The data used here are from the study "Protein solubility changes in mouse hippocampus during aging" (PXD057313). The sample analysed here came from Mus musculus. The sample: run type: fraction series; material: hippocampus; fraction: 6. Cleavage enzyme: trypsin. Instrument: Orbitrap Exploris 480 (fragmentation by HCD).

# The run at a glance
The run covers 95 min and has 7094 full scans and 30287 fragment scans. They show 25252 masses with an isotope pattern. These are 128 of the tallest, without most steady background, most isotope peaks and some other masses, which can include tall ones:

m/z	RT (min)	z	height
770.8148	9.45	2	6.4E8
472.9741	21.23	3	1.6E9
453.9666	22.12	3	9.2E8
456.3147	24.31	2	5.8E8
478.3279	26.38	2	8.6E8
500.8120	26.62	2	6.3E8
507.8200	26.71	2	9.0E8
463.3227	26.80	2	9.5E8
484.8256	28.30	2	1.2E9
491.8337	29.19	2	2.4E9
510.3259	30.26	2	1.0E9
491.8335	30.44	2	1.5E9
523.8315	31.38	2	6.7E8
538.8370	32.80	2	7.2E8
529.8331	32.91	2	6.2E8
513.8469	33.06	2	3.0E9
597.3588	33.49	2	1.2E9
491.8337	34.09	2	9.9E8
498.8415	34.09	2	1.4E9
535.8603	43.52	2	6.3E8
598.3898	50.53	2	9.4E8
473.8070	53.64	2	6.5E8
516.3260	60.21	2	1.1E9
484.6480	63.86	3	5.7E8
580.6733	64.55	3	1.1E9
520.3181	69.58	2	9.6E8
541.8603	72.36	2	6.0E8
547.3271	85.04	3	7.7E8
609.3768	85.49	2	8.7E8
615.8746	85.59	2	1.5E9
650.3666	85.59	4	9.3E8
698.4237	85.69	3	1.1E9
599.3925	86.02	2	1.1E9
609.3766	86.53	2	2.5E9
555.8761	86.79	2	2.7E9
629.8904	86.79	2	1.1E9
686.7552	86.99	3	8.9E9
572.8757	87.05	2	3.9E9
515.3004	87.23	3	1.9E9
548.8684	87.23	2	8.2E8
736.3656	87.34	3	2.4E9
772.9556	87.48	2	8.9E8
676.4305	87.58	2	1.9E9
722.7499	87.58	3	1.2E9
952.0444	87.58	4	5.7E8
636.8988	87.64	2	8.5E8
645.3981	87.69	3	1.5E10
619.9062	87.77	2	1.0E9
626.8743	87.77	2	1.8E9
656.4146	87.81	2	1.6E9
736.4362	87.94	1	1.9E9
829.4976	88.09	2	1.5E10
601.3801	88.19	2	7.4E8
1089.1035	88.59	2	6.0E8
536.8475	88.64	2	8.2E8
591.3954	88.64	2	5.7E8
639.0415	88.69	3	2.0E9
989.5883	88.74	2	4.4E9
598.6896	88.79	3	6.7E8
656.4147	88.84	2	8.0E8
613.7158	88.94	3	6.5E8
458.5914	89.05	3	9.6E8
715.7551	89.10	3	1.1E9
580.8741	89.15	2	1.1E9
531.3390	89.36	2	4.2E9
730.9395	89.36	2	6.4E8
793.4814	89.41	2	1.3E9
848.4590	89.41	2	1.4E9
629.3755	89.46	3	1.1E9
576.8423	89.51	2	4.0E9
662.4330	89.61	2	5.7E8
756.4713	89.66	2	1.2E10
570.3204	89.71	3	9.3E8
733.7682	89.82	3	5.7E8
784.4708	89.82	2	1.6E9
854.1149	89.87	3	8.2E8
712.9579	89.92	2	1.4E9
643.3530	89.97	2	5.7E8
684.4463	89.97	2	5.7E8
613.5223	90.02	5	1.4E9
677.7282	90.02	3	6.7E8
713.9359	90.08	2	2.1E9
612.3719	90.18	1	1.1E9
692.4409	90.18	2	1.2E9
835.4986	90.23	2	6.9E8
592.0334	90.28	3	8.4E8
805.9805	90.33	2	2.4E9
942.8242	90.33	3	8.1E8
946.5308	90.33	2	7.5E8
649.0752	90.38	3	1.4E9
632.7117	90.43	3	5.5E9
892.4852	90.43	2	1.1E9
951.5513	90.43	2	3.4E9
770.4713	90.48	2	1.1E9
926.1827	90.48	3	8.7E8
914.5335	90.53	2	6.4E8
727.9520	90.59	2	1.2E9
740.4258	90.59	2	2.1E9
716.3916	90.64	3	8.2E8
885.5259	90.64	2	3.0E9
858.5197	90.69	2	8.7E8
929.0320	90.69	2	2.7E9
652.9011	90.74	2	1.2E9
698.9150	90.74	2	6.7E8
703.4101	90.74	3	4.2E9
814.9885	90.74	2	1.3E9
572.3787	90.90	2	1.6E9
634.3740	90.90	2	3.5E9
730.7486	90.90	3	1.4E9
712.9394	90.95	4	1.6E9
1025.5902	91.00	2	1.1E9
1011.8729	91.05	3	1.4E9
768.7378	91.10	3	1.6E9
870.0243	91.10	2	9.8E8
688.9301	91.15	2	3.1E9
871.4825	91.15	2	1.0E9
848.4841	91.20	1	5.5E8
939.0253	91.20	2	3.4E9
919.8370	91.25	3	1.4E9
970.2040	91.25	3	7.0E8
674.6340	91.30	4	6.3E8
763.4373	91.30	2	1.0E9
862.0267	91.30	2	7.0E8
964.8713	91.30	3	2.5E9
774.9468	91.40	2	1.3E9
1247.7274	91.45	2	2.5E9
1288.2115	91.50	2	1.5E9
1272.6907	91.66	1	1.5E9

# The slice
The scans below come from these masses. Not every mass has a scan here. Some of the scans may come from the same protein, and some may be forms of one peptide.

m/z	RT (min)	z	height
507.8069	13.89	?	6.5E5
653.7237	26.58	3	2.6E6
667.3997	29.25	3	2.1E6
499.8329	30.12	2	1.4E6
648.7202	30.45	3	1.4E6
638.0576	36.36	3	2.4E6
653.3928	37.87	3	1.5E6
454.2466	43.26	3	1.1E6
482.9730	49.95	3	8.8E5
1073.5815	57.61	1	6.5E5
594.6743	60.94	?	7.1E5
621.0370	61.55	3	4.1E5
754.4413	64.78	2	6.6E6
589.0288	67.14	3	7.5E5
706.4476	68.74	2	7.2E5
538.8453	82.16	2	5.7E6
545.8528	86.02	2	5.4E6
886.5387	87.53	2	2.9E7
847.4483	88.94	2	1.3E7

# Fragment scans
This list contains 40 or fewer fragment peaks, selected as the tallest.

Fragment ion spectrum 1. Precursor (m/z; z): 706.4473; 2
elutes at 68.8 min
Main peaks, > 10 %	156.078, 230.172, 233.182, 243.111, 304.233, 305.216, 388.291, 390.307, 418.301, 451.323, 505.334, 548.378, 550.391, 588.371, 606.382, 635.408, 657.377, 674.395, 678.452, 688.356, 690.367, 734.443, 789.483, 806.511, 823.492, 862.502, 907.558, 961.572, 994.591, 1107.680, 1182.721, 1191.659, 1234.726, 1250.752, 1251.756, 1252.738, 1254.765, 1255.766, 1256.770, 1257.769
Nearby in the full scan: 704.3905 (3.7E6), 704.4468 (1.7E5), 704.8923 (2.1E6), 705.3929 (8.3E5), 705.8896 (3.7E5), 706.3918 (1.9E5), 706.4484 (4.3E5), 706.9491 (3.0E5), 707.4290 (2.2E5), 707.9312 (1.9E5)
Match: (+304.21)-ISTQQVK(+304.21) (99%)
Interpreted peaks: 305.22 -> cleaved tag | 390.31 -> a1 | 418.30 -> b1 | 451.32 -> y1 | 505.33 -> b2 | 550.39 -> y2 | 588.37 -> b3-H2O | 606.38 -> b3 | 678.45 -> y3 | 734.44 -> b4 | 789.48 -> y4-NH3 | 806.51 -> y4 | 862.50 -> b5 | 907.56 -> y5 | 961.57 -> b6 | 994.59 -> y6

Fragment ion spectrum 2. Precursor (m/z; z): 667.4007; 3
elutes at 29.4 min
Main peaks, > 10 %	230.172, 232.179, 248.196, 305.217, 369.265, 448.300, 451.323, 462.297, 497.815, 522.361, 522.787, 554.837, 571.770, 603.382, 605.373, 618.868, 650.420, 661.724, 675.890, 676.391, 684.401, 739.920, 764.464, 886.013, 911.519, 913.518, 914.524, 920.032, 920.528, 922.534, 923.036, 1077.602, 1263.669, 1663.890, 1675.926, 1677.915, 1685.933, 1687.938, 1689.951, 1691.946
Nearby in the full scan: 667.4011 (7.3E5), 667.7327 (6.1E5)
Match: (+304.21)-K(+304.21)GEANQNQAK(+304.21) (99%)
Interpreted peaks: 305.22 -> cleaved tag | 369.27 -> b1(2+) | 451.32 -> y1 | 462.30 -> b3(2+) | 497.82 -> b4(2+) | 522.36 -> y2 | 554.84 -> b5(2+) | 618.87 -> b6(2+) | 650.42 -> y3 | 661.72 -> precursor-NH3(3+) | 675.89 -> b7(2+) | 676.39 -> b7(2+)+i | 739.92 -> b8(2+) | 764.46 -> y4 | 1077.60 -> y7 | 1263.67 -> y9

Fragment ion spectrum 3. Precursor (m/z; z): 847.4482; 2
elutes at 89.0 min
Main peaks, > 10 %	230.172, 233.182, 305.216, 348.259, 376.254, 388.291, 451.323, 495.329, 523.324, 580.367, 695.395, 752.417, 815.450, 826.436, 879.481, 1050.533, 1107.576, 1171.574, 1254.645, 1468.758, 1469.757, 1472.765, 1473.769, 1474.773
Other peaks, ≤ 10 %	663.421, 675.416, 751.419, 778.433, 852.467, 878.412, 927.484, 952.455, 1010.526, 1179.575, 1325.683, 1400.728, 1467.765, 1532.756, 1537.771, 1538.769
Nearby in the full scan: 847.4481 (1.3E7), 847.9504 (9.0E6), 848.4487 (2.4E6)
Match: (+304.21)-AFPMTM(+15.99)DEK(+304.21) (55%) or (+304.21)-AFPM(+15.99)TMDEK(+304.21) (45%)
Interpreted peaks, assuming the first: 305.22 -> cleaved tag | 348.26 -> a1 | 376.25 -> b1 | 451.32 -> y1 | 495.33 -> a2 | 523.32 -> b2 | 580.37 -> y2 | 695.40 -> y3 | 751.42 -> b4 | 778.43 -> y4-CH4SO | 815.45 -> precursor-CH4SO(2+) | 852.47 -> b5 | 879.48 -> y5-CH4SO | 1010.53 -> y6-CH4SO | 1050.53 -> b7-CH4SO | 1107.58 -> y7-CH4SO | 1171.57 -> y7 | 1179.58 -> b8-CH4SO | 1254.65 -> y8-CH4SO

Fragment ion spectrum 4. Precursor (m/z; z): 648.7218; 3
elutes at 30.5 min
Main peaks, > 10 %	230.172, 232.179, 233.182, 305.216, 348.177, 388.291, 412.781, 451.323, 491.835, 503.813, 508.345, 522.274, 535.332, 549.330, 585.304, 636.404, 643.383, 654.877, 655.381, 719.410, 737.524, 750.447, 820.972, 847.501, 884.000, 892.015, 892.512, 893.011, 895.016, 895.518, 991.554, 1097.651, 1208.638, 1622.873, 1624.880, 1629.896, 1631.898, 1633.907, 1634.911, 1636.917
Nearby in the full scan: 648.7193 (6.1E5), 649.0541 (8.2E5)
Match: (+304.21)-K(+304.21)SEGSPNQGK(+304.21) (99%)
Interpreted peaks: 305.22 -> cleaved tag | 412.78 -> b2(2+) | 451.32 -> y1 | 508.35 -> y2 | 549.33 -> b5(2+) | 636.40 -> y3 | 654.88 -> b7(2+) | 655.38 -> b7(2+)+i | 737.52 -> b1 | 750.45 -> y4 | 847.50 -> y5 | 991.55 -> y7 | 1097.65 -> b5

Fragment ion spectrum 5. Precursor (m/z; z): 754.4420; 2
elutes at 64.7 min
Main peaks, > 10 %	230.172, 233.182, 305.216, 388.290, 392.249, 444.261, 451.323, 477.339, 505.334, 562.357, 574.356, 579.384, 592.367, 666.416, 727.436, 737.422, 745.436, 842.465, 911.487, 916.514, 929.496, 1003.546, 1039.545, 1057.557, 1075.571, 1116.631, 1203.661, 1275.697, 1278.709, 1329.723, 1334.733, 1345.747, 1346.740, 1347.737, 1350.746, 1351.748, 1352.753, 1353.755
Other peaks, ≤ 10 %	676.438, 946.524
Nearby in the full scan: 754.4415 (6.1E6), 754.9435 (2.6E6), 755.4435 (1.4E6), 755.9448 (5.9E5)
Match: (+304.21)-SISYSSQK(+304.21) (99%)
Interpreted peaks: 305.22 -> cleaved tag | 392.25 -> b1 | 451.32 -> y1 | 477.34 -> a2 | 505.33 -> b2 | 562.36 -> y2-NH3 | 574.36 -> b3-H2O | 579.38 -> y2 | 592.37 -> b3 | 666.42 -> y3 | 737.42 -> b4-H2O | 745.44 -> precursor-H2O(2+) | 842.47 -> b5 | 911.49 -> b6-H2O | 916.51 -> y5 | 929.50 -> b6 | 1003.55 -> y6 | 1039.55 -> b7-H2O | 1057.56 -> b7 | 1116.63 -> y7

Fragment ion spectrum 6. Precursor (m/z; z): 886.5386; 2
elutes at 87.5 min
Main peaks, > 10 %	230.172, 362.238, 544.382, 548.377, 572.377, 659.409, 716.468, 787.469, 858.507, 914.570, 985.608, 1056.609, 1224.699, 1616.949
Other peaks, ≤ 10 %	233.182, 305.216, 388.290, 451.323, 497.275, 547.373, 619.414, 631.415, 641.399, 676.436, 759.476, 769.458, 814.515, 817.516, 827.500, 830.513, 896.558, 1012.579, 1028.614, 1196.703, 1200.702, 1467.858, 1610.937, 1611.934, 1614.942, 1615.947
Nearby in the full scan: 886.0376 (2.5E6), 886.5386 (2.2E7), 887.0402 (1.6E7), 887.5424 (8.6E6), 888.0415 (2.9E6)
Match: (+304.21)-GPLSQAPTPAPK(+304.21) (99%)
Interpreted peaks: 305.22 -> cleaved tag | 362.24 -> b1 | 451.32 -> y1 | 497.28 -> int(PLSQA) | 544.38 -> a3 | 548.38 -> y2 | 572.38 -> b3 | 619.41 -> y3 | 631.42 -> a4 | 641.40 -> b4-H2O | 659.41 -> b4 | 716.47 -> y4 | 759.48 -> a5 | 769.46 -> b5-H2O | 787.47 -> b5 | 817.52 -> y5 | 830.51 -> a6 | 858.51 -> b6 | 896.56 -> y6-H2O | 914.57 -> y6 | 985.61 -> y7 | 1028.61 -> a8 | 1056.61 -> b8 | 1196.70 -> a10 | 1200.70 -> y9 | 1224.70 -> b10

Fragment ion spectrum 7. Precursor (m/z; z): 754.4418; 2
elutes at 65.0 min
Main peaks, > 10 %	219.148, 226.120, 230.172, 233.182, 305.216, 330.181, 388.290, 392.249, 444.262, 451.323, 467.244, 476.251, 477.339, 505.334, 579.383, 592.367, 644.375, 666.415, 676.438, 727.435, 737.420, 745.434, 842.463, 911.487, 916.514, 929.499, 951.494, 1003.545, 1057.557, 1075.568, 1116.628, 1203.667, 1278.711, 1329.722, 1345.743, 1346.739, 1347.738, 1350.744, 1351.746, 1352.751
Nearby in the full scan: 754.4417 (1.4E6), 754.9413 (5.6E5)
The same precursor as scan 5 and at about the same time. Recurring here: scan 5's b6, b7, y1, y2, y3, y5, y6 and y7.
Match: (+304.21)-SISYSSQK(+304.21) (99%)
Interpreted peaks: 305.22 -> cleaved tag | 392.25 -> b1 | 451.32 -> y1 | 477.34 -> a2 | 505.33 -> b2 | 579.38 -> y2 | 592.37 -> b3 | 666.42 -> y3 | 737.42 -> b4-H2O | 745.43 -> precursor-H2O(2+) | 842.46 -> b5 | 911.49 -> b6-H2O | 916.51 -> y5 | 929.50 -> b6 | 1003.55 -> y6 | 1057.56 -> b7 | 1116.63 -> y7

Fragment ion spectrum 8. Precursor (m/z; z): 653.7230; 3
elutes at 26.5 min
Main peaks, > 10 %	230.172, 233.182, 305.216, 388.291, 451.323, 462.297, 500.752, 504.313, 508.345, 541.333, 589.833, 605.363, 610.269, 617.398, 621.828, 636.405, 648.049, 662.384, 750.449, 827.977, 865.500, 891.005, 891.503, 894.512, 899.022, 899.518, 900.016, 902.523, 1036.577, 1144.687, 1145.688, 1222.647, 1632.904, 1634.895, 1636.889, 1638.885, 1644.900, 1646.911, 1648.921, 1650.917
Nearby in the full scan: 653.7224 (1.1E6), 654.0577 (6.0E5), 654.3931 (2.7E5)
Match: (+304.21)-K(+304.21)GEGTQNQGK(+304.21) (99%)
Interpreted peaks: 305.22 -> cleaved tag | 451.32 -> y1 | 462.30 -> b3(2+) | 508.35 -> y2 | 541.33 -> b5(2+) | 605.36 -> b6(2+) | 636.41 -> y3 | 648.05 -> precursor-NH3(3+) | 662.38 -> b7(2+) | 750.45 -> y4 | 1036.58 -> y7 | 1222.65 -> y9

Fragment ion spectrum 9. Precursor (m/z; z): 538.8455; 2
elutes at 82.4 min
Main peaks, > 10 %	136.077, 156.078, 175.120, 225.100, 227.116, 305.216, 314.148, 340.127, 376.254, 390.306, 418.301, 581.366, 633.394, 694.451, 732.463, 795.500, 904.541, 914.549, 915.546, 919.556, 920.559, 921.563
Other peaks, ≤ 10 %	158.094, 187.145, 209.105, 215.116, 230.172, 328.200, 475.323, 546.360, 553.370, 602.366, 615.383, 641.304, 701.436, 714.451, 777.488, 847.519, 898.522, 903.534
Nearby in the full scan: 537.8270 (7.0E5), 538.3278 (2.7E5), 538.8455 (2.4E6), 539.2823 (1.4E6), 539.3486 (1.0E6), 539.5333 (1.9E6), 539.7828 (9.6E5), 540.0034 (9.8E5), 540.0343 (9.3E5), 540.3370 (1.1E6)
Match: (+304.21)-AVASVLGR (99%)
Interpreted peaks: 158.09 -> y1-NH3 | 175.12 -> y1 | 215.12 -> y2-NH3 | 305.22 -> cleaved tag | 328.20 -> y3-NH3 | 376.25 -> b1 | 475.32 -> b2 | 546.36 -> b3 | 602.37 -> y6 | 615.38 -> b4-H2O | 633.39 -> b4 | 701.44 -> y7 | 714.45 -> b5-H2O | 732.46 -> b5

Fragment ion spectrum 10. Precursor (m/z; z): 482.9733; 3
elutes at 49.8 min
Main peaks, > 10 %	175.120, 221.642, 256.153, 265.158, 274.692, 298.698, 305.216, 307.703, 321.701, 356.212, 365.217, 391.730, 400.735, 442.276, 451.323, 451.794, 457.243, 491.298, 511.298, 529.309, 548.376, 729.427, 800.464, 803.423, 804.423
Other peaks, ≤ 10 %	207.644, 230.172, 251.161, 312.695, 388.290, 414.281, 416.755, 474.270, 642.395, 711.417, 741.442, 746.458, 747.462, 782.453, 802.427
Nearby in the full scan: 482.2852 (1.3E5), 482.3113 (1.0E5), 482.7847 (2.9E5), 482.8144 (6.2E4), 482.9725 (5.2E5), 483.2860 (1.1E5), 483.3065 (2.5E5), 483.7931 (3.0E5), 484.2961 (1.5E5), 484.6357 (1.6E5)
Match: (+304.21)-HSISAVPK(+304.21) (99%)
Interpreted peaks: 221.64 -> b1(2+) | 256.15 -> b2-H2O(2+) | 265.16 -> b2(2+) | 274.69 -> y2(2+) | 305.22 -> cleaved tag | 312.70 -> b3-H2O(2+) | 321.70 -> b3(2+) | 356.21 -> b4-H2O(2+) | 365.22 -> b4(2+) | 391.73 -> b5-H2O(2+) | 400.74 -> b5(2+) | 414.28 -> a1 | 442.28 -> b1 | 451.32 -> y1 | 511.30 -> b2-H2O | 529.31 -> b2 | 548.38 -> y2 | 642.40 -> b3 | 711.42 -> b4-H2O | 729.43 -> b4 | 782.45 -> b5-H2O | 800.46 -> b5

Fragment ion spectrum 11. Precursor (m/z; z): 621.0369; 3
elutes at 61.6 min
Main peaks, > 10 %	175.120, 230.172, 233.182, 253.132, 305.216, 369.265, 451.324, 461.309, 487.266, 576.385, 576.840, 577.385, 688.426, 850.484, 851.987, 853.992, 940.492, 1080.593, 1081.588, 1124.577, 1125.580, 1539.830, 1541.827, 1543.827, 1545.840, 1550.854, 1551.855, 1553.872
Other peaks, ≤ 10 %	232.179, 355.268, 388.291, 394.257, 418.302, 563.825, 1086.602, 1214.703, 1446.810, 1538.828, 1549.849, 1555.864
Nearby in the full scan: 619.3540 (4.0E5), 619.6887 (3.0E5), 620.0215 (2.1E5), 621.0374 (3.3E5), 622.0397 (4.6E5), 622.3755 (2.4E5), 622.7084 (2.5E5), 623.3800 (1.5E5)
Match: (+304.21)-K(+304.21)PSPLQDGPSAR (90%)
Interpreted peaks: 175.12 -> y1 | 305.22 -> cleaved tag | 369.27 -> b1(2+) | 461.31 -> b3(2+) | 487.27 -> y5 | 940.49 -> y9 | 1124.58 -> y11

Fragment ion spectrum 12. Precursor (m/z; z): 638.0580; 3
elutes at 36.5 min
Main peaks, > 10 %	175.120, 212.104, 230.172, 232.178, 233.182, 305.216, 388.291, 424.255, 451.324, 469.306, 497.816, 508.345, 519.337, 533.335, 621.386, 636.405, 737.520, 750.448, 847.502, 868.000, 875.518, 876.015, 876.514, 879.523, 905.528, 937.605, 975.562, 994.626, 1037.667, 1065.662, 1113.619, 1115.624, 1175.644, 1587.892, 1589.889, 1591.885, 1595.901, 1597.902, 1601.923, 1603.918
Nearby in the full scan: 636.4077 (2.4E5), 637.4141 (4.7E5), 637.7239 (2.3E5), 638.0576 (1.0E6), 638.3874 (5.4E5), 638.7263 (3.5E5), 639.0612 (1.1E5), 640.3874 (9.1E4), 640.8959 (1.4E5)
Match: (+304.21)-K(+304.21)AEGAPNQGK(+304.21) (99%)
Interpreted peaks: 212.10 -> int(PN) | 305.22 -> cleaved tag | 424.26 -> y5(2+) | 451.32 -> y1 | 469.31 -> b3(2+) | 497.82 -> b4(2+) | 508.35 -> y2 | 533.34 -> b5(2+) | 636.41 -> y3 | 737.52 -> b1 | 750.45 -> y4 | 847.50 -> y5 | 937.61 -> b3 | 975.56 -> y7 | 994.63 -> b4 | 1037.67 -> a5 | 1065.66 -> b5 | 1175.64 -> y9

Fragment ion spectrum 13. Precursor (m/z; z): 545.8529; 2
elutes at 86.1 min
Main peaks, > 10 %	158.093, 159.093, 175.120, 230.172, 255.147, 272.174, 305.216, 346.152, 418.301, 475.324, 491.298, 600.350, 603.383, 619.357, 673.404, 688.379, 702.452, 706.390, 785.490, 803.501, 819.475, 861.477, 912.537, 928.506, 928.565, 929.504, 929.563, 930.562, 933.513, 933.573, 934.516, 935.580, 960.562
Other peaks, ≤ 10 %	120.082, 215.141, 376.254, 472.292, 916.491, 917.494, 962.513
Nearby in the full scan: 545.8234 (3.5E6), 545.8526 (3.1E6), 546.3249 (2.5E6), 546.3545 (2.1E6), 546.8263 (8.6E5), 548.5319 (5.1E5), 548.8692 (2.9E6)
Match: (+304.21)-LGQVTLR (98%)
Interpreted peaks: 158.09 -> y1-NH3 | 175.12 -> y1 | 305.22 -> cleaved tag | 418.30 -> b1 | 475.32 -> b2 | 603.38 -> b3 | 673.40 -> y6 | 702.45 -> b4 | 785.49 -> b5-H2O | 803.50 -> b5

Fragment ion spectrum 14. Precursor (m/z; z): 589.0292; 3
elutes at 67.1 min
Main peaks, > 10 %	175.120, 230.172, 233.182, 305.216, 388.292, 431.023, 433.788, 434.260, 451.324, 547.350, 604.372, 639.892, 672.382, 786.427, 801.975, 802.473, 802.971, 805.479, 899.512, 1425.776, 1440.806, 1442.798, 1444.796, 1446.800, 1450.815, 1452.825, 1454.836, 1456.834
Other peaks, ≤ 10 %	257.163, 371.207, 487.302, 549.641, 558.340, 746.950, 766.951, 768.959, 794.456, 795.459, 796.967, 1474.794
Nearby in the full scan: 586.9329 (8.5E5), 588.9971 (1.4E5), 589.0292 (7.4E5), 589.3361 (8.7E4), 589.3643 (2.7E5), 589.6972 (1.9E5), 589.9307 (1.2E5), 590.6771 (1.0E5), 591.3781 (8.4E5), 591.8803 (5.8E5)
Match: (+304.21)-EK(+304.21)INNAVNVR (99%)
Interpreted peaks: 175.12 -> y1 | 257.16 -> y2-NH3 | 305.22 -> cleaved tag | 371.21 -> y3-NH3 | 433.79 -> b2(2+) | 434.26 -> b1 | 487.30 -> y4 | 547.35 -> b4(2+) | 558.34 -> y5 | 604.37 -> b5(2+) | 639.89 -> b6(2+) | 672.38 -> y6 | 786.43 -> y7 | 899.51 -> y8

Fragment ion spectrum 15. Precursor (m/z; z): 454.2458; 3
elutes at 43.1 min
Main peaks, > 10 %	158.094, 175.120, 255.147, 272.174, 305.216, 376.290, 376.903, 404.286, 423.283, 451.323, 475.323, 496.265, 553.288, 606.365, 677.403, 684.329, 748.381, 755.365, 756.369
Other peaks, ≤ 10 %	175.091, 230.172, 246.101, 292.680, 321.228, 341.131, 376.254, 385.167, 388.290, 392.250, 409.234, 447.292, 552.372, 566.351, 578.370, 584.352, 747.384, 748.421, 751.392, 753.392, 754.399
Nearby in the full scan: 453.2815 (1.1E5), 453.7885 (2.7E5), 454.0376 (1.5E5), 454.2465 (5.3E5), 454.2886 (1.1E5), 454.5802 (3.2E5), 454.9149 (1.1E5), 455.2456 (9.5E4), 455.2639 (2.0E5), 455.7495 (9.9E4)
Match: (+304.21)-VAMAMGSHPR (99%)
Interpreted peaks: 158.09 -> y1-NH3 | 175.12 -> y1 | 255.15 -> y2-NH3 | 272.17 -> y2 | 305.22 -> cleaved tag | 376.29 -> a1 | 404.29 -> b1 | 409.23 -> y3 | 475.32 -> b2 | 496.27 -> y4 | 553.29 -> y5 | 578.37 -> a3 | 606.37 -> b3 | 677.40 -> b4 | 684.33 -> y6 | 755.37 -> y7

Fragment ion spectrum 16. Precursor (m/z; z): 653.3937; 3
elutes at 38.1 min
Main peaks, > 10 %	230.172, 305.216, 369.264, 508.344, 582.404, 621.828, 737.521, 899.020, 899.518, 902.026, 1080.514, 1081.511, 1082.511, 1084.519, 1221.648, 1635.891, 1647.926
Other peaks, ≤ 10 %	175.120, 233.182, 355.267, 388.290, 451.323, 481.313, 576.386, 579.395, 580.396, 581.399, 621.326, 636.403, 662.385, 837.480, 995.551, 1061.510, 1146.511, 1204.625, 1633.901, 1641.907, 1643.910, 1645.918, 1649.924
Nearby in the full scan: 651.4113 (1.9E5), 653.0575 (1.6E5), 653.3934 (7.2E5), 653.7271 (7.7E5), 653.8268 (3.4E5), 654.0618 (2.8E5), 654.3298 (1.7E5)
Match: (+304.21)-K(+304.21)PEGTSNQGK(+304.21) (99%)
Interpreted peaks: 305.22 -> cleaved tag | 369.26 -> b1(2+) | 451.32 -> y1 | 508.34 -> y2 | 636.40 -> y3 | 737.52 -> b1 | 837.48 -> y5 | 995.55 -> y7 | 1204.63 -> y9-NH3 | 1221.65 -> y9

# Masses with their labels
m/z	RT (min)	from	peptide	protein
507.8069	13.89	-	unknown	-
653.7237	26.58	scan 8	(+304.21)-K(+304.21)GEGTQNQGK(+304.21)	Rrbp1
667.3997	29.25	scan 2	(+304.21)-K(+304.21)GEANQNQAK(+304.21)	Rrbp1
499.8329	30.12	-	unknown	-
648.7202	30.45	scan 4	(+304.21)-K(+304.21)SEGSPNQGK(+304.21)	Rrbp1
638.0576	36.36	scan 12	(+304.21)-K(+304.21)AEGAPNQGK(+304.21)	Rrbp1
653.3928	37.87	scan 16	(+304.21)-K(+304.21)PEGTSNQGK(+304.21)	Rrbp1
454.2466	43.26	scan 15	(+304.21)-VAMAMGSHPR	Kif3c
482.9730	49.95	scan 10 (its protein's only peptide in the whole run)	(+304.21)-HSISAVPK(+304.21)	Sema6d (rests on one peptide)
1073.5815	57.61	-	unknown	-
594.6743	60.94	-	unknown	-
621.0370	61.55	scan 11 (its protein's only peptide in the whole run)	(+304.21)-K(+304.21)PSPLQDGPSAR	Jade2 (rests on one peptide)
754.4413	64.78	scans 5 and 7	(+304.21)-SISYSSQK(+304.21)	Zdhhc5
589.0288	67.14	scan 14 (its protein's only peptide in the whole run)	(+304.21)-EK(+304.21)INNAVNVR	Tars3 (rests on one peptide)
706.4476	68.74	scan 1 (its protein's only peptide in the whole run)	(+304.21)-ISTQQVK(+304.21)	Gstk1 (rests on one peptide)
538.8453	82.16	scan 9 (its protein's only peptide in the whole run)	(+304.21)-AVASVLGR	Abhd4 (rests on one peptide)
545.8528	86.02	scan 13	(+304.21)-LGQVTLR	Kif3c (or a close relative)
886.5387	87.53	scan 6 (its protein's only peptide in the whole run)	(+304.21)-GPLSQAPTPAPK(+304.21)	Zyx (rests on one peptide)
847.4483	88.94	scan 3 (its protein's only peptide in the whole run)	(+304.21)-AFPMTM(+15.99)DEK(+304.21) (site uncertain)	Cul3 (rests on one peptide)

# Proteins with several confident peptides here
- Scans 2, 4, 8, 12 and 16: 5 peptides of Ribosome-binding protein 1 (Rrbp1, Q99PL5). These scans cover residues 391-400, 441-450, 712-721 and 762-781 of its 1605 residues.
- Scans 13 and 15: 2 peptides of Kinesin-like protein KIF3C (Kif3c, O35066). These scans cover residues 39-45 and 696-705 of its 796 residues. 1 of the peptides could also come from a close relative.